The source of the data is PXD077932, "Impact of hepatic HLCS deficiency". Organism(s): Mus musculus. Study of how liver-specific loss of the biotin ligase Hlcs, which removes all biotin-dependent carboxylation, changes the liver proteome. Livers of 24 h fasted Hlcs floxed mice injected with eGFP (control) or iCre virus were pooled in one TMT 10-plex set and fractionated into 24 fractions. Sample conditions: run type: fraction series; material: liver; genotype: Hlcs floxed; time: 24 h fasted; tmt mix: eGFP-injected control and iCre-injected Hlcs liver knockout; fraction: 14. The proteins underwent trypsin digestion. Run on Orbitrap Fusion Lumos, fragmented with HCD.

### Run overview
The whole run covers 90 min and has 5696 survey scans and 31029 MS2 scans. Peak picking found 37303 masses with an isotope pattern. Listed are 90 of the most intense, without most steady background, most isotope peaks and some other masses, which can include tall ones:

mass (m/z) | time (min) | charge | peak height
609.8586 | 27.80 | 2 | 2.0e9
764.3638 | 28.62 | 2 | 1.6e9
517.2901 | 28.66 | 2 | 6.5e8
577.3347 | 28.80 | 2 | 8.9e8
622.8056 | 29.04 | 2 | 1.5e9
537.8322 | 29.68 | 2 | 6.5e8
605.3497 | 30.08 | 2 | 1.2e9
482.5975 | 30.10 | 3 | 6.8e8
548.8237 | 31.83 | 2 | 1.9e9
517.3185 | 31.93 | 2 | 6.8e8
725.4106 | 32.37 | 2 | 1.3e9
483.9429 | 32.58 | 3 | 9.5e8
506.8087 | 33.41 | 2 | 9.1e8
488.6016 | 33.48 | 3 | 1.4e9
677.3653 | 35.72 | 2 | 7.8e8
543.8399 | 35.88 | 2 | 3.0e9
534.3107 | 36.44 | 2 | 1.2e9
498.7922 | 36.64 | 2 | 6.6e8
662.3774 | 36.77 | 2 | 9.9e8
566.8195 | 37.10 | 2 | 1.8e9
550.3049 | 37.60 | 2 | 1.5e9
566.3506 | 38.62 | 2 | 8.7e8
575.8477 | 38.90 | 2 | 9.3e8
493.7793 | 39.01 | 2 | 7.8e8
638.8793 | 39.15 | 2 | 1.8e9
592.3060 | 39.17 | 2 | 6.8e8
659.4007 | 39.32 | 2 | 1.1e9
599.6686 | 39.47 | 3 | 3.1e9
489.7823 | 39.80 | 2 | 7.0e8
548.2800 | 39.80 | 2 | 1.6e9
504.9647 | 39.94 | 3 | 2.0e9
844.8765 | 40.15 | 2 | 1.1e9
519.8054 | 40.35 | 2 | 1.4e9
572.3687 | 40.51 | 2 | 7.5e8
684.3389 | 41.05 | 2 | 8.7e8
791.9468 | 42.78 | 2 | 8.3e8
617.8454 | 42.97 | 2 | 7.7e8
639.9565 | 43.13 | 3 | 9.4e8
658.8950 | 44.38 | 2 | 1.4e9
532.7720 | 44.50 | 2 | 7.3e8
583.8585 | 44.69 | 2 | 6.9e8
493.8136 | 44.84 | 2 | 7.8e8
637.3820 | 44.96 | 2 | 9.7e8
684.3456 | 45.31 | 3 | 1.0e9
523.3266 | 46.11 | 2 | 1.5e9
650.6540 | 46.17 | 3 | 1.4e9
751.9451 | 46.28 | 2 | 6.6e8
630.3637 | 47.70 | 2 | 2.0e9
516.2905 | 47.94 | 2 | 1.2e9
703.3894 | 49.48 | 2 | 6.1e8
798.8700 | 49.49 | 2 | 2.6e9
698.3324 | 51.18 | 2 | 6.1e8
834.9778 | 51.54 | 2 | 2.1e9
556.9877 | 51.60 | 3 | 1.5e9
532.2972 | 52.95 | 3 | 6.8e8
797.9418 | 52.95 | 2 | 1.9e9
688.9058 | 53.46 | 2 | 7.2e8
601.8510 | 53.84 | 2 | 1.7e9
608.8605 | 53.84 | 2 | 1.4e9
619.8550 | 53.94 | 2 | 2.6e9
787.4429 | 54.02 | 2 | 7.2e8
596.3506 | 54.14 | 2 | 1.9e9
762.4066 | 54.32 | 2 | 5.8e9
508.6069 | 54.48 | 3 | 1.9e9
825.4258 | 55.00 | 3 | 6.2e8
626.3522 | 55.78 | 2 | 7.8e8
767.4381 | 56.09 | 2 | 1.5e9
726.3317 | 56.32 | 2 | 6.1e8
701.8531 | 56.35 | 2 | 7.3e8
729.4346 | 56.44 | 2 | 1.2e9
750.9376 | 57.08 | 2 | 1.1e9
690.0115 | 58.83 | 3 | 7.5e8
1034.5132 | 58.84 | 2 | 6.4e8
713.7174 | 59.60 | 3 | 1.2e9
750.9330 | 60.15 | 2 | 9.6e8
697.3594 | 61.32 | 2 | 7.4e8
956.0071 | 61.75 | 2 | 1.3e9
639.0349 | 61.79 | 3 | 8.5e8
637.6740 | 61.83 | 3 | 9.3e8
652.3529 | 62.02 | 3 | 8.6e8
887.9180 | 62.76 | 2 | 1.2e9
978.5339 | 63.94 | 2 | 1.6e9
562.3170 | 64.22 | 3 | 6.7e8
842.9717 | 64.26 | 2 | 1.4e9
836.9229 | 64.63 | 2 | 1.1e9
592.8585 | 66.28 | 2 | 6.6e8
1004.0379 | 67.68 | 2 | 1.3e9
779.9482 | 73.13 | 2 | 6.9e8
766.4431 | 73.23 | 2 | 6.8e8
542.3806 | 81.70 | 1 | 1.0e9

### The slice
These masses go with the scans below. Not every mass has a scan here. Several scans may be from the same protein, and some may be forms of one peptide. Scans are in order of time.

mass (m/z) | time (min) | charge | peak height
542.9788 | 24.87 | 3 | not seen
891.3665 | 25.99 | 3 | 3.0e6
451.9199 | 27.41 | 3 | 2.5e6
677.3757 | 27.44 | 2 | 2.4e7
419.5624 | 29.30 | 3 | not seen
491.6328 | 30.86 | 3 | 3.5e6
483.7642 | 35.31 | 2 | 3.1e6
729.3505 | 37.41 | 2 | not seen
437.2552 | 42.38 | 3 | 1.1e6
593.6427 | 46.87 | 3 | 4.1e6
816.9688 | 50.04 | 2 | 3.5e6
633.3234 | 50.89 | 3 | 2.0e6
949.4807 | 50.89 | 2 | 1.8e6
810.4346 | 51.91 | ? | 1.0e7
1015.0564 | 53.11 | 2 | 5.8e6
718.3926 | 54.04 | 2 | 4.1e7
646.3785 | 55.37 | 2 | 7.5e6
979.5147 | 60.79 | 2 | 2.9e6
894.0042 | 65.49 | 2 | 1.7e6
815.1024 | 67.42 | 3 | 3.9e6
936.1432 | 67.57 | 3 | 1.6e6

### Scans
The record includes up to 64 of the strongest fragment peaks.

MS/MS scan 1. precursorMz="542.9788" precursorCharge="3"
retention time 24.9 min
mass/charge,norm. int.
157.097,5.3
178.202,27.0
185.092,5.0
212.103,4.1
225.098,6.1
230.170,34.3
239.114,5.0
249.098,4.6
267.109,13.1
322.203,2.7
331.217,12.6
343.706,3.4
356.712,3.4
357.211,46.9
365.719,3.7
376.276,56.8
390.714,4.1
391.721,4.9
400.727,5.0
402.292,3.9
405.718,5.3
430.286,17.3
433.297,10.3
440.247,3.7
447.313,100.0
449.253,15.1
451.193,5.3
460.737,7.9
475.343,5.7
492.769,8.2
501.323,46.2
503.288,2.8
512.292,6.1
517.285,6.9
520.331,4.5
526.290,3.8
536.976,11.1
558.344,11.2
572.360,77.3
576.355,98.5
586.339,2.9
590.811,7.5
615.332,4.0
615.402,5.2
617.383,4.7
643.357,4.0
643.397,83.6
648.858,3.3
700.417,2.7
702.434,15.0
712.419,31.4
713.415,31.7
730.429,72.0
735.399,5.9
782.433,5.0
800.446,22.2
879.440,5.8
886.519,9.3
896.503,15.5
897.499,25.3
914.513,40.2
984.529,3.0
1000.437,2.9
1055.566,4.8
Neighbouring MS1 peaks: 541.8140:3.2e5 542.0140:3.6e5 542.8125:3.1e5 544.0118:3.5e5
First choice: [+229.1629]-TVAAASPSHEAK[+229.1629] [99%]
Source protein: Acyl-CoA dehydrogenase family member 10 (Acad10, Q8K370)
Interpreted peaks:
- 376.276: y1
- 447.313: y2
- 576.355: y3
- 713.415: y4
- 357.211: y4 2+
- 800.446: y5
- 400.727: y5 2+
- 897.499: y6
- 449.253: y6 2+
- 984.529: y7
- 492.769: y7 2+
- 1055.566: y8
- 648.858: y11 2+
- 331.217: b1
- 430.286: b2
- 501.323: b3
- 572.360: b4
- 643.397: b5
- 730.429: b6
- 914.513: b8
- 526.290: b9 2+
- 590.811: b10 2+
- 558.344: y3-H2O
- 782.433: y5-H2O
- 391.721: y5-H2O 2+
- 440.247: y6-H2O 2+
- 712.419: b6-H2O
- 896.503: b8-H2O
- 517.285: b9-H2O 2+
- 402.292: a2
- 615.402: a5
- 702.434: a6
- 886.519: a8
- 536.976: parent-H2O 3+
- 157.097: internal SP-CO
- 185.092: internal SP
- 225.098: internal SH
- 239.114: internal HE-CO
- 249.098: internal HE-H2O
- 267.109: internal HE
- 451.193: internal PSHE
- 230.170: intact tag

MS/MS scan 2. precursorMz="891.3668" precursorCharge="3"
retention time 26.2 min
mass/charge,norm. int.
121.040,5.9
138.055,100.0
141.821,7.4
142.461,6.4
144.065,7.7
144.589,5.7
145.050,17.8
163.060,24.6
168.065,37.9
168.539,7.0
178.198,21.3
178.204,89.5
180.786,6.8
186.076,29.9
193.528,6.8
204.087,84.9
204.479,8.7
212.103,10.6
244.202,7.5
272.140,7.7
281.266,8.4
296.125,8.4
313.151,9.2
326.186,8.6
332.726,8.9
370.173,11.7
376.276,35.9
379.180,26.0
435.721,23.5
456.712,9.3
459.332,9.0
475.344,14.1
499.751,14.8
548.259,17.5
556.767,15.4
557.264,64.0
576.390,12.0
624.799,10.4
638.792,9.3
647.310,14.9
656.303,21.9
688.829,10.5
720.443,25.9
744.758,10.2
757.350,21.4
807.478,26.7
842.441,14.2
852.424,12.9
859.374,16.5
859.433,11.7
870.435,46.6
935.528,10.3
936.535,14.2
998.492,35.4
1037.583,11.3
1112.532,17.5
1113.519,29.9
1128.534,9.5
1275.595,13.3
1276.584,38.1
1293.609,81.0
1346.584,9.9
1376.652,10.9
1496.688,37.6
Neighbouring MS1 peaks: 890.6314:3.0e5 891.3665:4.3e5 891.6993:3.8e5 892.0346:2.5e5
First choice: unassigned

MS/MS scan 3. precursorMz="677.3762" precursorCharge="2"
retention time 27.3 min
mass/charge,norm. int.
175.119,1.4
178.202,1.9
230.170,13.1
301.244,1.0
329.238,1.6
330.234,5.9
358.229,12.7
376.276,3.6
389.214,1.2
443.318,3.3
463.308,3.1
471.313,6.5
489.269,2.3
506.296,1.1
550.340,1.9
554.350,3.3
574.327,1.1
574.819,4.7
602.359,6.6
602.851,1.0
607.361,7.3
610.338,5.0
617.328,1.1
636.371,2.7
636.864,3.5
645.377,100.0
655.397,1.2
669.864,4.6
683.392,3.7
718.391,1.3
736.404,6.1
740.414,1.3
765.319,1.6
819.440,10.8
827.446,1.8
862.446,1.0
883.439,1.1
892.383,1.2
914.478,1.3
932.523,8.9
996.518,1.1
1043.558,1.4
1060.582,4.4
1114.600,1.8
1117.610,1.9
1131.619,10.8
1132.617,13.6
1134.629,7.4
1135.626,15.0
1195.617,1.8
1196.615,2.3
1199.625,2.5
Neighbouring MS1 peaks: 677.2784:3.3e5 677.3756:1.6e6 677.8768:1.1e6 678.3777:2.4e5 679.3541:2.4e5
First choice: [+229.1629]-QLM[+15.9949]EGSSK[+229.1629] [99%]
Source protein: 3-hydroxyisobutyryl-CoA hydrolase, mitochondrial (Hibch, Q8QZS1)
Interpreted peaks:
- 376.276: y1
- 463.308: y2
- 550.340: y3
- 607.361: y4
- 736.404: y5
- 883.439: y6
- 996.518: y7
- 358.229: b1
- 471.313: b2
- 718.391: y5-H2O
- 819.440: y6-CH4SO
- 932.523: y7-CH4SO
- 554.350: b3-CH4SO
- 683.392: b4-CH4SO
- 740.414: b5-CH4SO
- 827.446: b6-CH4SO
- 914.478: b7-CH4SO
- 330.234: a1
- 443.318: a2
- 645.377: parent-CH4SO 2+
- 230.170: intact tag

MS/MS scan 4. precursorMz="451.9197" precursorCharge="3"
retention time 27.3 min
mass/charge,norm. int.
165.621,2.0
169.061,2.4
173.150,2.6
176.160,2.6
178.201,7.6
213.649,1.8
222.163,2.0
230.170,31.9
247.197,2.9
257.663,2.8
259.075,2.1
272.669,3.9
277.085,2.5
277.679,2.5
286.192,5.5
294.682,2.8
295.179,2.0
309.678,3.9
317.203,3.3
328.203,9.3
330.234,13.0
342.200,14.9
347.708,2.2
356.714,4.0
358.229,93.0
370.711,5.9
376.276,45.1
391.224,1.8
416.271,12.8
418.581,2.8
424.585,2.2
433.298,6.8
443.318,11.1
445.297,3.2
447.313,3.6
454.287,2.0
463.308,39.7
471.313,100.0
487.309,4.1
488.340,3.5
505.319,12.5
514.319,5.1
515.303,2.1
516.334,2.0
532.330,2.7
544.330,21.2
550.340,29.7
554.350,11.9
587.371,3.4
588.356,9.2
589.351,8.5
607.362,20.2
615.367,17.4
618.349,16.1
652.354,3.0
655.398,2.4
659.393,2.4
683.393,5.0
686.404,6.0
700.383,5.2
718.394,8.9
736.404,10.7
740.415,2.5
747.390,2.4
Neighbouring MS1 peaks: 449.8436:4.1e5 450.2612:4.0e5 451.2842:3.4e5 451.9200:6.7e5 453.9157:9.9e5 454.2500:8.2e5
The same neutral mass as scan 3, in a different charge state and at about the same time. Shared peaks include scan 3's b1, b2, y1, y2, y3, y4 and y5.
First choice: [+229.1629]-QLM[+15.9949]EGSSK[+229.1629] [99%]
Source protein: 3-hydroxyisobutyryl-CoA hydrolase, mitochondrial (Hibch, Q8QZS1)
Interpreted peaks:
- 376.276: y1
- 463.308: y2
- 550.340: y3
- 607.362: y4
- 736.404: y5
- 358.229: b1
- 471.313: b2
- 618.349: b3
- 747.390: b4
- 445.297: y2-H2O
- 532.330: y3-H2O
- 589.351: y4-H2O
- 295.179: y4-H2O 2+
- 718.394: y5-H2O
- 454.287: b2-NH3
- 554.350: b3-CH4SO
- 683.393: b4-CH4SO
- 740.415: b5-CH4SO
- 330.234: a1
- 443.318: a2
- 259.075: internal M[+15.9949]E-H2O
- 277.085: internal M[+15.9949]E
- 230.170: intact tag

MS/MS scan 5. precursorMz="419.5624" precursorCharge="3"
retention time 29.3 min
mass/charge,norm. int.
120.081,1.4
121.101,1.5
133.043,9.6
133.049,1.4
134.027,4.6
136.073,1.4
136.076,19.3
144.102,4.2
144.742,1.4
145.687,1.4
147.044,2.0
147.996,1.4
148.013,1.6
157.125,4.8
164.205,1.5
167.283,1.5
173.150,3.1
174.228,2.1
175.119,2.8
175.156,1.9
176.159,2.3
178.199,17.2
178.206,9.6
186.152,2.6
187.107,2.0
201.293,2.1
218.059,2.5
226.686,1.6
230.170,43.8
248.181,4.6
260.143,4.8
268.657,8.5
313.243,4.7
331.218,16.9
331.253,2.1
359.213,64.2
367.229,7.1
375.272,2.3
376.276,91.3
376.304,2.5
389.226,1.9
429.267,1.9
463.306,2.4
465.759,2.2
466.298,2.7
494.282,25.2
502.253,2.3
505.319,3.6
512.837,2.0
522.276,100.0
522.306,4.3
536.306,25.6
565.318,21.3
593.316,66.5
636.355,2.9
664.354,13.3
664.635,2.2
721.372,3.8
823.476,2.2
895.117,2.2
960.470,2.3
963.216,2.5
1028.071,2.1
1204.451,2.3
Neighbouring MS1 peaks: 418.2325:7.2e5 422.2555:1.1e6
First choice: [+229.1629]-EYAAGC[+57.0215]K[+229.1629] [98%]
Source protein: RIKEN cDNA 2200002D01 gene (2200002D01Rik, Q9D809)
Interpreted peaks:
- 376.276: y1
- 536.306: y2
- 268.657: y2 2+
- 359.213: b1
- 522.276: b2
- 593.316: b3
- 664.354: b4
- 721.372: b5
- 260.143: y2-NH3 2+
- 331.218: a1
- 494.282: a2
- 565.318: a3
- 636.355: a4
- 218.059: internal GC[+57.0215]
- 133.043: C(cam) immonium
- 136.076: Y immonium
- 230.170: intact tag

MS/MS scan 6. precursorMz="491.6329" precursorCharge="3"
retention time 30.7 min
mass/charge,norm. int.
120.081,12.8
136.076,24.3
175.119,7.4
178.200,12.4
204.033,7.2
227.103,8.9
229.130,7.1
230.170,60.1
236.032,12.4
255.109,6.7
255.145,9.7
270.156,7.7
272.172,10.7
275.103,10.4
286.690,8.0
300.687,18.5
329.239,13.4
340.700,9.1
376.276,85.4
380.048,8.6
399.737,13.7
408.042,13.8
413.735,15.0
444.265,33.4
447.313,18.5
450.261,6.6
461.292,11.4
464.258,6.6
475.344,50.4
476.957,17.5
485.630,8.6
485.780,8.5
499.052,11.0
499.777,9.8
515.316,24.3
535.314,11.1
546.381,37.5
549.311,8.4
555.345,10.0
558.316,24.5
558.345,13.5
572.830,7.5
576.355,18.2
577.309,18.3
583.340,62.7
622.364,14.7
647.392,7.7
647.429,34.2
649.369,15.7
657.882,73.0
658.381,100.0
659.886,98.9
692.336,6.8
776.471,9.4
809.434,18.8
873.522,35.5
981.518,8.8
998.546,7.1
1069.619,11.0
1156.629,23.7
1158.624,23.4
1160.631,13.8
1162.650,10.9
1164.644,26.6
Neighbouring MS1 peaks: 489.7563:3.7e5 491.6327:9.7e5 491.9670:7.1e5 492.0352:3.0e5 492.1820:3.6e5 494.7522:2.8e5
First choice: [+229.1629]-VDRPETAVK[+229.1629] [99%]
Source protein: Acyl-CoA dehydrogenase family member 10 (Acad10, Q8K370)
Interpreted peaks:
- 376.276: y1
- 475.344: y2
- 546.381: y3
- 647.429: y4
- 776.471: y5
- 873.522: y6
- 515.316: y7 2+
- 572.830: y8 2+
- 329.239: b1
- 444.265: b2
- 300.687: b3 2+
- 413.735: b5 2+
- 464.258: b6 2+
- 998.546: b7
- 499.777: b7 2+
- 549.311: b8 2+
- 583.340: b3-NH3
- 340.700: b4-NH3 2+
- 809.434: b5-NH3
- 981.518: b7-NH3
- 485.630: parent-H2O 3+
- 230.170: intact tag

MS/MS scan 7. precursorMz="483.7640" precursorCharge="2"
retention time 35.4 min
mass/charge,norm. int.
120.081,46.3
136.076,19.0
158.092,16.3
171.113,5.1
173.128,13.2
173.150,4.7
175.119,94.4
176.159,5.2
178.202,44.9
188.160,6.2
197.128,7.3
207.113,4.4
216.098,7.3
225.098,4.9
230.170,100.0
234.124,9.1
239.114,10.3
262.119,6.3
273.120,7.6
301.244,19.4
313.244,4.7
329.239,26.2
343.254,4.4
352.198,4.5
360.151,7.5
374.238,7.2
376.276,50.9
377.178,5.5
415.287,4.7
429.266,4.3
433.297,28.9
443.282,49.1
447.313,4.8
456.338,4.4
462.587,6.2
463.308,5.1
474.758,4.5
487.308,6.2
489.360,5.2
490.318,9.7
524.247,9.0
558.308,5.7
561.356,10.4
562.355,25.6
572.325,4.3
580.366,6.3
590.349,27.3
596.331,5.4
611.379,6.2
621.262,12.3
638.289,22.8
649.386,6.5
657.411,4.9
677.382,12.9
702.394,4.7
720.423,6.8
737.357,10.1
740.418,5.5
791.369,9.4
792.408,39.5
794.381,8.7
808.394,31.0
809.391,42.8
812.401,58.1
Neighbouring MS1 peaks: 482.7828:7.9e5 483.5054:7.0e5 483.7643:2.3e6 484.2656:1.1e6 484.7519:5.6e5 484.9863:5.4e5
First choice: [+229.1629]-VGGYADR [80%]
Source protein: Uncharacterized protein (9330121J05Rik, Q8CC48), if the peptide is right
Interpreted peaks:
- 175.119: y1
- 524.247: y4
- 638.289: y6
- 329.239: b1
- 443.282: b3
- 677.382: b5
- 792.408: b6
- 158.092: y1-NH3
- 273.120: y2-NH3
- 621.262: y6-NH3
- 301.244: a1
- 415.287: a3
- 649.386: a5
- 474.758: parent-H2O 2+
- 136.076: Y immonium
- 230.170: intact tag

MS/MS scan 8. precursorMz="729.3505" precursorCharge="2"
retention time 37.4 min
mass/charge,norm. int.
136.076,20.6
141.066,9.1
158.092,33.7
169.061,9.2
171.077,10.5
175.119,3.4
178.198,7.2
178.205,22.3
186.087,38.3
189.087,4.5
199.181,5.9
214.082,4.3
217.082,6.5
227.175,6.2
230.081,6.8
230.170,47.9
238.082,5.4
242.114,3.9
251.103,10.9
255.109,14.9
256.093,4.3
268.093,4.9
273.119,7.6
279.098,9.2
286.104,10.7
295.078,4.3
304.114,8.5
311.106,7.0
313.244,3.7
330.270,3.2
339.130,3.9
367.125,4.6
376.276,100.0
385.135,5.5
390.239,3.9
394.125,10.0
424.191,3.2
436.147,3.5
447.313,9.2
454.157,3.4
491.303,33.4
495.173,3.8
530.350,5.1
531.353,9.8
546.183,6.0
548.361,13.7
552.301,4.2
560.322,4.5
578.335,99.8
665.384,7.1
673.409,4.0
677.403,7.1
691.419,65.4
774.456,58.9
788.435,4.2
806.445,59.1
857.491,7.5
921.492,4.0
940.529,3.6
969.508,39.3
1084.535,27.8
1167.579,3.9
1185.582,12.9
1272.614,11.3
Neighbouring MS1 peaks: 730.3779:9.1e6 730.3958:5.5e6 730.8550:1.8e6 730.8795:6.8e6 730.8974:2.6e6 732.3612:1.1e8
First choice: not identified

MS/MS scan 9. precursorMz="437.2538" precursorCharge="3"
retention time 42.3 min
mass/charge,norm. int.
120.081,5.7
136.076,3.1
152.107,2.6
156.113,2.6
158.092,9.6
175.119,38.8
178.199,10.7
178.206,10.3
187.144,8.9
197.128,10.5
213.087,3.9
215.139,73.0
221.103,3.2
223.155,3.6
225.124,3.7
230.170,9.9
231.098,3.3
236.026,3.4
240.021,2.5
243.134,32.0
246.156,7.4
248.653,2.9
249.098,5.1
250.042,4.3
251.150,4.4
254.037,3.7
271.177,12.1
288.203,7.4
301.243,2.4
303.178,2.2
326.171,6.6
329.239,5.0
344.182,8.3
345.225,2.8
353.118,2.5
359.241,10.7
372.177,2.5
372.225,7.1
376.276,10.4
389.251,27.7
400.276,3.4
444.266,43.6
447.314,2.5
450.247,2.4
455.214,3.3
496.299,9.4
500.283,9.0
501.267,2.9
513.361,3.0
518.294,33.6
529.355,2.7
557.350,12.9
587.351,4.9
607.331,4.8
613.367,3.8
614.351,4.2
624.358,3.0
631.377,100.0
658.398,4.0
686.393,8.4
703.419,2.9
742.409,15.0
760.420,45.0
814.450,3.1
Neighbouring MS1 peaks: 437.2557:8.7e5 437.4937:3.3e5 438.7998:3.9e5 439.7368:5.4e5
First choice: [+229.1629]-VDLEQHLAR [99%]
Source protein: Protein tweety homolog 2 (Ttyh2, Q3TH73)
Interpreted peaks:
- 175.119: y1
- 246.156: y2
- 359.241: y3
- 496.299: y4
- 248.653: y4 2+
- 624.358: y5
- 329.239: b1
- 444.266: b2
- 557.350: b3
- 686.393: b4
- 814.450: b5
- 158.092: y1-NH3
- 607.331: y5-NH3
- 301.243: a1
- 529.355: a3
- 658.398: a4
- 450.247: internal QHLA
- 230.170: intact tag

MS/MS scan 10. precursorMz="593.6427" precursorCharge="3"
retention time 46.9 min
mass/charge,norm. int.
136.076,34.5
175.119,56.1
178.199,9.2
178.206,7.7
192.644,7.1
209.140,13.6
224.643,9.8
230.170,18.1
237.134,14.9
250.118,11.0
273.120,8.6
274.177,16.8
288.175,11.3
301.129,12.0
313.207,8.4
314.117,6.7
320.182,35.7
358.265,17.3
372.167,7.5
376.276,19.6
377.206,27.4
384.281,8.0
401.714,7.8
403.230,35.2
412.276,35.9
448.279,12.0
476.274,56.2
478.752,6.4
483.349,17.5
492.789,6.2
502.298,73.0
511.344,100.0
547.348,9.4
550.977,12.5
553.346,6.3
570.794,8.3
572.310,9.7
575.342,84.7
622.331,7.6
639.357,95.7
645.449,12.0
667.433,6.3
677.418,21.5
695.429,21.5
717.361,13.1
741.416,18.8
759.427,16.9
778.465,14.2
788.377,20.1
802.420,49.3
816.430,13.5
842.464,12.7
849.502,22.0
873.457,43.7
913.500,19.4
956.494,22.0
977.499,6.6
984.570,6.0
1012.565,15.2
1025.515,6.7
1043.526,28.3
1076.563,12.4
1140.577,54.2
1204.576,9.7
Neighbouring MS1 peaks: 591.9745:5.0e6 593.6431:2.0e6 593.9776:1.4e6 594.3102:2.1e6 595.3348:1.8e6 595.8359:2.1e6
First choice: [+229.1629]-M[+15.9949]VVPSM[+15.9949]AYHVIDR [99%]
Source protein: Acyl-CoA dehydrogenase family member 10 (Acad10, Q8K370)
Interpreted peaks:
- 175.119: y1
- 403.230: y3
- 502.298: y4
- 639.357: y5
- 320.182: y5 2+
- 802.420: y6
- 401.714: y6 2+
- 873.457: y7
- 1204.576: y10
- 377.206: b1
- 476.274: b2
- 575.342: b3
- 759.427: b5
- 977.499: b7
- 273.120: y2-NH3
- 622.331: y5-NH3
- 956.494: y8-CH4SO
- 1043.526: y9-CH4SO
- 1140.577: y10-CH4SO
- 412.276: b2-CH4SO
- 511.344: b3-CH4SO
- 695.429: b5-CH4SO
- 741.416: b5-H2O
- 842.464: b6-CH4SO
- 913.500: b7-CH4SO
- 1076.563: b8-CH4SO
- 448.279: a2
- 547.348: a3
- 572.310: parent-CH4SO 3+
- 209.140: internal HV-CO
- 237.134: internal HV
- 301.129: internal YH
- 372.167: internal AYH
- 136.076: Y immonium
- 230.170: intact tag

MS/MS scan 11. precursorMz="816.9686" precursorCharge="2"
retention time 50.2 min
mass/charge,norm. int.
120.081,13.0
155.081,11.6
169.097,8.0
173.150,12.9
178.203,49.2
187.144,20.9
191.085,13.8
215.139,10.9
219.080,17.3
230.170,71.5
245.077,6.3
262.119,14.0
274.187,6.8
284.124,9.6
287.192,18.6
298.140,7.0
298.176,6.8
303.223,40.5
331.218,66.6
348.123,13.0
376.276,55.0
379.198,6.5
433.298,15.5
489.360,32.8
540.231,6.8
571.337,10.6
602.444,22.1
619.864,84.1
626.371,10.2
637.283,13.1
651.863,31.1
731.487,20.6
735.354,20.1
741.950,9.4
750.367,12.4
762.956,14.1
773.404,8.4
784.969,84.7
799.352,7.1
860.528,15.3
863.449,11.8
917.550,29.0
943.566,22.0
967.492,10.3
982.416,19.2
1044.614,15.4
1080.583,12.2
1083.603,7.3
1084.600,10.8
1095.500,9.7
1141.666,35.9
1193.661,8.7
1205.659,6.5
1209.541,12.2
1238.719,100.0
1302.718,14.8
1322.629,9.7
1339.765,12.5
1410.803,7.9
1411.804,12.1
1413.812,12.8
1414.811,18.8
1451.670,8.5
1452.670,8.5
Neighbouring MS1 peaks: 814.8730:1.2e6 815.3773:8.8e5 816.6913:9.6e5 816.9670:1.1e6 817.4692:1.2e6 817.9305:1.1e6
First choice: [+229.1629]-TPPTM[+15.9949]EEILK[+229.1629] [99%]
Source protein: NADH dehydrogenase [ubiquinone] 1 alpha subcomplex assembly factor 2 (Ndufaf2, Q59J78)
Interpreted peaks:
- 376.276: y1
- 489.360: y2
- 602.444: y3
- 731.487: y4
- 860.528: y5
- 1205.659: y8
- 1302.718: y9
- 651.863: y9 2+
- 331.218: b1
- 626.371: b4
- 773.404: b5
- 943.566: y6-CH4SO
- 1044.614: y7-CH4SO
- 1141.666: y8-CH4SO
- 1238.719: y9-CH4SO
- 619.864: y9-CH4SO 2+
- 967.492: b7-CH4SO
- 1080.583: b8-CH4SO
- 1193.661: b9-CH4SO
- 303.223: a1
- 784.969: parent-CH4SO 2+
- 230.170: intact tag

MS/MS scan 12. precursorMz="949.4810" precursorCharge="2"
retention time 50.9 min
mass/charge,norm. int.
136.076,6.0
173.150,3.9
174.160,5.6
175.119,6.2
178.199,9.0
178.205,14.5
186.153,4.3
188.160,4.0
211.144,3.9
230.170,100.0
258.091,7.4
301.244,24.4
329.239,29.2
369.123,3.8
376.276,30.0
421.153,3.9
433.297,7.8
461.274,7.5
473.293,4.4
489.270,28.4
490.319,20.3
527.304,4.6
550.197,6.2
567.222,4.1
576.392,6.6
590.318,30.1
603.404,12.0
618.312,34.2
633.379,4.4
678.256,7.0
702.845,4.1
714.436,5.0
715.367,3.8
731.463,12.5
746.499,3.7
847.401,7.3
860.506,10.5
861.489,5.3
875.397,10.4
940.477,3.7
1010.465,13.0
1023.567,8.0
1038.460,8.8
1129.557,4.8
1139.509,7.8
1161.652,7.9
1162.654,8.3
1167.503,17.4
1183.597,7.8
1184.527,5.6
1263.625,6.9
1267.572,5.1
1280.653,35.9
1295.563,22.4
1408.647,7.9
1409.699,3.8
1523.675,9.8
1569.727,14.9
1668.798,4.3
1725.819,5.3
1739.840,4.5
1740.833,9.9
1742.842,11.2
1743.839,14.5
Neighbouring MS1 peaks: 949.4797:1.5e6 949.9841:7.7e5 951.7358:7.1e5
First choice: [+229.1629]-VC[+57.0215]EPC[+57.0215]YEQLNK[+229.1629] [99%]
Source protein: Hepatocyte growth factor-regulated tyrosine kinase substrate (Hgs, Q99LI8)
Interpreted peaks:
- 376.276: y1
- 490.319: y2
- 603.404: y3
- 731.463: y4
- 860.506: y5
- 1023.567: y6
- 1183.597: y7
- 1280.653: y8
- 1409.699: y9
- 1569.727: y10
- 329.239: b1
- 489.270: b2
- 618.312: b3
- 715.367: b4
- 875.397: b5
- 1038.460: b6
- 1167.503: b7
- 1295.563: b8
- 1408.647: b9
- 473.293: y2-NH3
- 714.436: y4-NH3
- 1263.625: y8-NH3
- 301.244: a1
- 461.274: a2
- 590.318: a3
- 847.401: a5
- 1010.465: a6
- 1139.509: a7
- 1267.572: a8
- 940.477: parent-H2O 2+
- 258.091: internal PC[+57.0215]
- 421.153: internal PC[+57.0215]Y
- 550.197: internal EPC[+57.0215]Y
- 678.256: internal PC[+57.0215]YEQ
- 136.076: Y immonium
- 230.170: intact tag

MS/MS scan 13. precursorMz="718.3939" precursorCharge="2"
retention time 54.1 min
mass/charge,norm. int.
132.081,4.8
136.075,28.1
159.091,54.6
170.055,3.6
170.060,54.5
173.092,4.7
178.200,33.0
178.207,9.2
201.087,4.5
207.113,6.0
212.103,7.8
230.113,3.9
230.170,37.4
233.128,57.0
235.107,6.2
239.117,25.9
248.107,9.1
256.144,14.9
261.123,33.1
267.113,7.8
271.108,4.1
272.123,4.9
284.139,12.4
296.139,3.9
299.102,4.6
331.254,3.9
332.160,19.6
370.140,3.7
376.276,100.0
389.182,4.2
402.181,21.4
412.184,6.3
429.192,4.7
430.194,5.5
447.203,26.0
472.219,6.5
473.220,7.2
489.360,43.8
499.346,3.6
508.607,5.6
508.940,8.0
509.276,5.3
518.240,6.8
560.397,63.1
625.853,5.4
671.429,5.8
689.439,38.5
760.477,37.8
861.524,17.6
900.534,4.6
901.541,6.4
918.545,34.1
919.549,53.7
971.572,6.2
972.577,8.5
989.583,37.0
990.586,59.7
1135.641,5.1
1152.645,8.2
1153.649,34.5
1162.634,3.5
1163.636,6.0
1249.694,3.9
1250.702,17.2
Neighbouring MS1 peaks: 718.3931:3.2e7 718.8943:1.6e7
First choice: WPYAGTAEAIK[+229.1629] [99%]
Source protein: Glutamine amidotransferase-like class 1 domain-containing protein 3, mitochondrial (Gatd3, Q9D172)
Interpreted peaks:
- 376.276: y1
- 489.360: y2
- 560.397: y3
- 689.439: y4
- 760.477: y5
- 861.524: y6
- 918.545: y7
- 989.583: y8
- 1152.645: y9
- 1249.694: y10
- 284.139: b2
- 447.203: b3
- 518.240: b4
- 671.429: y4-H2O
- 900.534: y7-H2O
- 971.572: y8-H2O
- 429.192: b3-H2O
- 256.144: a2
- 173.092: internal TA
- 201.087: internal AE
- 207.113: internal YA-CO
- 212.103: internal AGT-H2O
- 230.113: internal AGT
- 233.128: internal PY-CO
- 235.107: internal YA
- 261.123: internal PY
- 272.123: internal AEA
- 332.160: internal PYA
- 389.182: internal PYAG
- 136.075: Y immonium
- 159.091: W immonium
- 230.170: intact tag

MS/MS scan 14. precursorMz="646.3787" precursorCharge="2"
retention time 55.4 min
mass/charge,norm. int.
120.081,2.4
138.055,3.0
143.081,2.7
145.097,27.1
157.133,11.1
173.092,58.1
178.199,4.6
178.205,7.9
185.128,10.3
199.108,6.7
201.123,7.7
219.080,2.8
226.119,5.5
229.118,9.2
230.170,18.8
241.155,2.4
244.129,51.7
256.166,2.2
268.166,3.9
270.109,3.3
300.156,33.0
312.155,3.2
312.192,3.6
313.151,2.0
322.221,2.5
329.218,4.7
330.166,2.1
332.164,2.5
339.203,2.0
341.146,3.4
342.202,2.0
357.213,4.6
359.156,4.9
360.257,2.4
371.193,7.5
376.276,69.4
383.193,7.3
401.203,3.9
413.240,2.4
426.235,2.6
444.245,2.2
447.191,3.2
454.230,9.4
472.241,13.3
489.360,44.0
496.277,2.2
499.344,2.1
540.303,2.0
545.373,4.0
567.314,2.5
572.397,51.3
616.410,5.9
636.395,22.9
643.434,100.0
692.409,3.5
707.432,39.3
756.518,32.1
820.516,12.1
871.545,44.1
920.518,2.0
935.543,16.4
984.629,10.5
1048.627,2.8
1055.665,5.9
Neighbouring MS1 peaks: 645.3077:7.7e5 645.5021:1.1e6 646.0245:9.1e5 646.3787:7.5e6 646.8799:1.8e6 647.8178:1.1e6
First choice: TAALDIAM[+15.9949]IK[+229.1629] [99%]
Source protein: Acyl-CoA dehydrogenase family member 10 (Acad10, Q8K370)
Interpreted peaks:
- 376.276: y1
- 489.360: y2
- 636.395: y3
- 707.432: y4
- 820.516: y5
- 935.543: y6
- 1048.627: y7
- 173.092: b2
- 244.129: b3
- 357.213: b4
- 472.241: b5
- 572.397: y3-CH4SO
- 643.434: y4-CH4SO
- 756.518: y5-CH4SO
- 871.545: y6-CH4SO
- 984.629: y7-CH4SO
- 1055.665: y8-CH4SO
- 226.119: b3-H2O
- 339.203: b4-H2O
- 454.230: b5-H2O
- 567.314: b6-H2O
- 145.097: a2
- 329.218: a4
- 444.245: a5
- 143.081: internal AA
- 157.133: internal AL-CO
- 185.128: internal AL
- 201.123: internal LD-CO
- 219.080: internal AM[+15.9949]
- 229.118: internal LD
- 256.166: internal AAL
- 300.156: internal ALD
- 332.164: internal IAM[+15.9949]
- 342.202: internal LDI
- 371.193: internal AALD
- 413.240: internal ALDI
- 447.191: internal DIAM[+15.9949]
- 230.170: intact tag

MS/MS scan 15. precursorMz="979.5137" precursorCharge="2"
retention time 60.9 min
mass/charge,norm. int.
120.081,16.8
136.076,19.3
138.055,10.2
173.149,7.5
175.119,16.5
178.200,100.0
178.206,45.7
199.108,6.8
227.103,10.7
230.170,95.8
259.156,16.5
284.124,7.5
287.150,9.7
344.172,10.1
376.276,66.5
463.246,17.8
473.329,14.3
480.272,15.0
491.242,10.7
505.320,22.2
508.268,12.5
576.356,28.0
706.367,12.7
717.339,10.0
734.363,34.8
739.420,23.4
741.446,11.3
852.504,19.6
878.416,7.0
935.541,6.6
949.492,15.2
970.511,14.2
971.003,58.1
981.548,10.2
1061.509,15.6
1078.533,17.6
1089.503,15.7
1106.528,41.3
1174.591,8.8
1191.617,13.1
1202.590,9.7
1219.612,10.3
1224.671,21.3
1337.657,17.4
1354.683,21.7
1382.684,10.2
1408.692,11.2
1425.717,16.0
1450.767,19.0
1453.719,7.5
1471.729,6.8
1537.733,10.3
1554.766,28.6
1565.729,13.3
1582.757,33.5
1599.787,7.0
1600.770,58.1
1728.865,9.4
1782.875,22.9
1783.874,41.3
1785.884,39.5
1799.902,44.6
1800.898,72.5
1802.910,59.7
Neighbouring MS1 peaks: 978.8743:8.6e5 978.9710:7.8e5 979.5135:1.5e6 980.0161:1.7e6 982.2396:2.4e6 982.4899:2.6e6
First choice: RFGFPEGSVELYAEK[+229.1629] [99%]
Source protein: Small ribosomal subunit protein uS3 (Rps3, P62908)
Interpreted peaks:
- 376.276: y1
- 505.320: y2
- 576.356: y3
- 739.420: y4
- 852.504: y5
- 981.548: y6
- 1224.671: y9
- 1450.767: y11
- 508.268: b4
- 734.363: b6
- 878.416: b8
- 1106.528: b10
- 1219.612: b11
- 1382.684: b12
- 1453.719: b13
- 1582.757: b14
- 287.150: b2-NH3
- 344.172: b3-NH3
- 491.242: b4-NH3
- 717.339: b6-NH3
- 1089.503: b10-NH3
- 1202.590: b11-NH3
- 1565.729: b14-NH3
- 480.272: a4
- 706.367: a6
- 1078.533: a10
- 1191.617: a11
- 1354.683: a12
- 1425.717: a13
- 1554.766: a14
- 970.511: parent-H2O 2+
- 971.003: parent-NH3 2+
- 284.124: internal PEG
- 120.081: F immonium
- 136.076: Y immonium
- 230.170: intact tag

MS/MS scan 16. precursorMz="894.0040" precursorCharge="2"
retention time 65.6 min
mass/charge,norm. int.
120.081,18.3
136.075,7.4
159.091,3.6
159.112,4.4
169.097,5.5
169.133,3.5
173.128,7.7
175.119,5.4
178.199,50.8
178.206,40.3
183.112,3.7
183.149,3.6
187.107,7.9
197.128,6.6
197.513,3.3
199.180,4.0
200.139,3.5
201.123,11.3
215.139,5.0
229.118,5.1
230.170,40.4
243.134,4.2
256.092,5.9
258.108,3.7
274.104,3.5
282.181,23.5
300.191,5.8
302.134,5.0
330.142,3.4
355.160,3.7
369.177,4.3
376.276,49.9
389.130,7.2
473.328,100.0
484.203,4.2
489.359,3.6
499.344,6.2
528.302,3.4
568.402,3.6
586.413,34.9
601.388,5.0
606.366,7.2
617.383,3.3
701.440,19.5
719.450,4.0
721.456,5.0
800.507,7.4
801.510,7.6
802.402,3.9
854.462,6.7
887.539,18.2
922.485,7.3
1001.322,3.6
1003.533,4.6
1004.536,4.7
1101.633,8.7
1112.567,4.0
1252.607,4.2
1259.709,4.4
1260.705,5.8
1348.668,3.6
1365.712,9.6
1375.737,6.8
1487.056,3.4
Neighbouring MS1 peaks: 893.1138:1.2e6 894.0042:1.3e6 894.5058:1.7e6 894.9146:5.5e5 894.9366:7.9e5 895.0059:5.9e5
First choice: VSLLDGTDVSVDLPK[+229.1629] [99%]
Source protein: Band 4.1-like protein 5 (Epb41l5, Q8BGS1)
Interpreted peaks:
- 376.276: y1
- 473.328: y2
- 586.413: y3
- 701.440: y4
- 800.507: y5
- 887.539: y6
- 1101.633: y8
- 1259.709: y10
- 187.107: b2
- 300.191: b3
- 528.302: b5
- 568.402: y3-H2O
- 169.097: b2-H2O
- 282.181: b3-H2O
- 159.112: a2
- 173.128: internal SL-CO
- 183.112: internal SL-H2O
- 201.123: internal SL
- 229.118: internal LD
- 256.092: internal DGT-H2O
- 274.104: internal DGT
- 302.134: internal DVS
- 389.130: internal DGTD
- 230.170: intact tag
- 801.510: y5 13C
- 1260.705: y10 13C

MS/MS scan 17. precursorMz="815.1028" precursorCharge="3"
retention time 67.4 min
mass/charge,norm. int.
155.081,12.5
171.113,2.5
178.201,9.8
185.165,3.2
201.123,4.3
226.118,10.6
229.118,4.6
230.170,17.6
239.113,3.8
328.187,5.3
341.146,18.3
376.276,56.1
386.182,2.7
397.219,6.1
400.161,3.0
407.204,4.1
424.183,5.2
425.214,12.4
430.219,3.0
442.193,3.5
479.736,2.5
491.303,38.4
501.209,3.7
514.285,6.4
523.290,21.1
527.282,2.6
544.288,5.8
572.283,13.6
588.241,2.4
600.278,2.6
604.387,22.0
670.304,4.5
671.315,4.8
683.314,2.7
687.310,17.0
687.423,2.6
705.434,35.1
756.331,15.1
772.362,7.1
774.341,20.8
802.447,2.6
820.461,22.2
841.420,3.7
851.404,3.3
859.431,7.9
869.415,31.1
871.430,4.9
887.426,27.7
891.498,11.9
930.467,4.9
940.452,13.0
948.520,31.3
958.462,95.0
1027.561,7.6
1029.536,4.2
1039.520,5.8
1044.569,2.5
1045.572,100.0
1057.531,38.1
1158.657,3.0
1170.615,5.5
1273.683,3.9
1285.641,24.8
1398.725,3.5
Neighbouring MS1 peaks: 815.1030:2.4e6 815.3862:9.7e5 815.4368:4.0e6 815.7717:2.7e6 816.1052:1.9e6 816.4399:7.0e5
First choice: SVTHFDSLAVIDIPGADTLDK[+229.1629] [99%]
Source protein: Long-chain-fatty-acid--CoA ligase 4 (Acsl4, Q9QUJ7)
Interpreted peaks:
- 376.276: y1
- 491.303: y2
- 604.387: y3
- 705.434: y4
- 820.461: y5
- 891.498: y6
- 948.520: y7
- 1045.572: y8
- 523.290: y8 2+
- 1158.657: y9
- 1273.683: y10
- 425.214: b4
- 572.283: b5
- 687.310: b6
- 774.341: b7
- 887.426: b8
- 958.462: b9
- 479.736: b9 2+
- 1057.531: b10
- 1170.615: b11
- 1285.641: b12
- 1398.725: b13
- 687.423: y4-H2O
- 802.447: y5-H2O
- 1027.561: y8-H2O
- 514.285: y8-H2O 2+
- 407.204: b4-H2O
- 756.331: b7-H2O
- 869.415: b8-H2O
- 940.452: b9-H2O
- 1039.520: b10-H2O
- 397.219: a4
- 544.288: a5
- 859.431: a8
- 930.467: a9
- 1029.536: a10
- 155.081: internal PG
- 171.113: internal AV
- 201.123: internal VT
- 226.118: internal PGA
- 229.118: internal ID
- 239.113: internal TH
- 328.187: internal VID
- 341.146: internal PGAD
- 386.182: internal THF
- 400.161: internal HFD
- 442.193: internal PGADT
- 501.209: internal THFD
- 230.170: intact tag

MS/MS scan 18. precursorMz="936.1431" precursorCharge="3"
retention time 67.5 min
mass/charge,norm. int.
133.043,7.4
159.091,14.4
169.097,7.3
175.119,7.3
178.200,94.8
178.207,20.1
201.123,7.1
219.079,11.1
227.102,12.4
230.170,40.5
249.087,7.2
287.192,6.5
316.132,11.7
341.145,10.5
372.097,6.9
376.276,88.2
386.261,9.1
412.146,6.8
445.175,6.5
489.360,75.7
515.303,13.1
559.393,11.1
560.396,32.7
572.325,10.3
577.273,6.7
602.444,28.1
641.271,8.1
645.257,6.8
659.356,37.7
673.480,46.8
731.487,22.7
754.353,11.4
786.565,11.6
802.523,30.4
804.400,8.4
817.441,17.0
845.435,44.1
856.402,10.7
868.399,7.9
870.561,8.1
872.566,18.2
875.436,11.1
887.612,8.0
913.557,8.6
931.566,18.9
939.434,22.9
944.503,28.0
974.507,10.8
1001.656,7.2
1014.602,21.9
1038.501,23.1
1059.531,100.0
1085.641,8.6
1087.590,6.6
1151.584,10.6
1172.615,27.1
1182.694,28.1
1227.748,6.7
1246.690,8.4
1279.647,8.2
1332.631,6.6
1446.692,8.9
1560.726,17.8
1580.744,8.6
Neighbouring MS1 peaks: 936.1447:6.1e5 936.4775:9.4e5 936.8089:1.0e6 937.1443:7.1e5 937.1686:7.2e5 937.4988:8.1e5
First choice: [+229.1629]-GVEGSWVDIC[+57.0215]NNPAM[+15.9949]EAEILK[+229.1629] [99%]
Source protein: Long-chain-fatty-acid--CoA ligase 4 (Acsl4, Q9QUJ7)
Interpreted peaks:
- 376.276: y1
- 489.360: y2
- 602.444: y3
- 731.487: y4
- 802.523: y5
- 931.566: y6
- 1246.690: y9
- 287.192: b1
- 386.261: b2
- 515.303: b3
- 572.325: b4
- 659.356: b5
- 845.435: b6
- 944.503: b7
- 1059.531: b8
- 1172.615: b9
- 1446.692: b11
- 1560.726: b12
- 913.557: y6-H2O
- 1014.602: y7-CH4SO
- 1085.641: y8-CH4SO
- 1182.694: y9-CH4SO
- 817.441: a6
- 169.097: internal PA
- 219.079: internal AM[+15.9949]
- 316.132: internal PAM[+15.9949]
- 445.175: internal PAM[+15.9949]E
- 645.257: internal PAM[+15.9949]EAE
- 133.043: C(cam) immonium
- 159.091: W immonium
- 230.170: intact tag

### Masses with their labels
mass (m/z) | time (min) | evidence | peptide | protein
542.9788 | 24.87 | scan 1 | [+229.1629]-TVAAASPSHEAK[+229.1629] | Acad10
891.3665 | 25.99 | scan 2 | unlabelled | -
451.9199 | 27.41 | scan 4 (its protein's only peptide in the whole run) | [+229.1629]-QLM[+15.9949]EGSSK[+229.1629] | Hibch (rests on one peptide)
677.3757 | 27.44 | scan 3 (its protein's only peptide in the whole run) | [+229.1629]-QLM[+15.9949]EGSSK[+229.1629] | Hibch (rests on one peptide)
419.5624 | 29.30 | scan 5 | [+229.1629]-EYAAGC[+57.0215]K[+229.1629] | RIKEN cDNA 2200002D01 gene (Q9D809)
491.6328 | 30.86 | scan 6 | [+229.1629]-VDRPETAVK[+229.1629] | Acad10
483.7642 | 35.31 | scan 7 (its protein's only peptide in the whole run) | [+229.1629]-VGGYADR (uncertain) | Uncharacterized protein (Q8CC48), if the peptide is right (rests on one peptide)
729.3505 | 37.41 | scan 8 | unlabelled | -
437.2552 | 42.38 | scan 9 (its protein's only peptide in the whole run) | [+229.1629]-VDLEQHLAR | Ttyh2 (rests on one peptide)
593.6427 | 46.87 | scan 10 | [+229.1629]-M[+15.9949]VVPSM[+15.9949]AYHVIDR | Acad10
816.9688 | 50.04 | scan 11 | [+229.1629]-TPPTM[+15.9949]EEILK[+229.1629] | Ndufaf2
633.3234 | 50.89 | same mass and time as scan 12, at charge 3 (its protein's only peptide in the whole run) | [+229.1629]-VC[+57.0215]EPC[+57.0215]YEQLNK[+229.1629] | Hgs (rests on one peptide)
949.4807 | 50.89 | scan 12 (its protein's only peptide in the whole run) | [+229.1629]-VC[+57.0215]EPC[+57.0215]YEQLNK[+229.1629] | Hgs (rests on one peptide)
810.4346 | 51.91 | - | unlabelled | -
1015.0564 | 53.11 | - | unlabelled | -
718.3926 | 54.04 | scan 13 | WPYAGTAEAIK[+229.1629] | Gatd3
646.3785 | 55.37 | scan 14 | TAALDIAM[+15.9949]IK[+229.1629] | Acad10
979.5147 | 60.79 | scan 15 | RFGFPEGSVELYAEK[+229.1629] | Rps3
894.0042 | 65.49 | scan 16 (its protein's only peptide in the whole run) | VSLLDGTDVSVDLPK[+229.1629] | Epb41l5 (rests on one peptide)
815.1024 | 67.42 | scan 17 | SVTHFDSLAVIDIPGADTLDK[+229.1629] | Acsl4
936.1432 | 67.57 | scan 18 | [+229.1629]-GVEGSWVDIC[+57.0215]NNPAM[+15.9949]EAEILK[+229.1629] | Acsl4

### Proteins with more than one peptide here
- Scans 1, 6, 10 and 14: 4 peptides of Acyl-CoA dehydrogenase family member 10 (Acad10, Q8K370). These scans cover residues 231-239, 638-649 and 988-1010 of its 1069 residues.
- Scans 17 and 18: 2 peptides of Long-chain-fatty-acid--CoA ligase 4 (Acsl4, Q9QUJ7). These scans cover residues 61-81 and 631-651 of its 711 residues.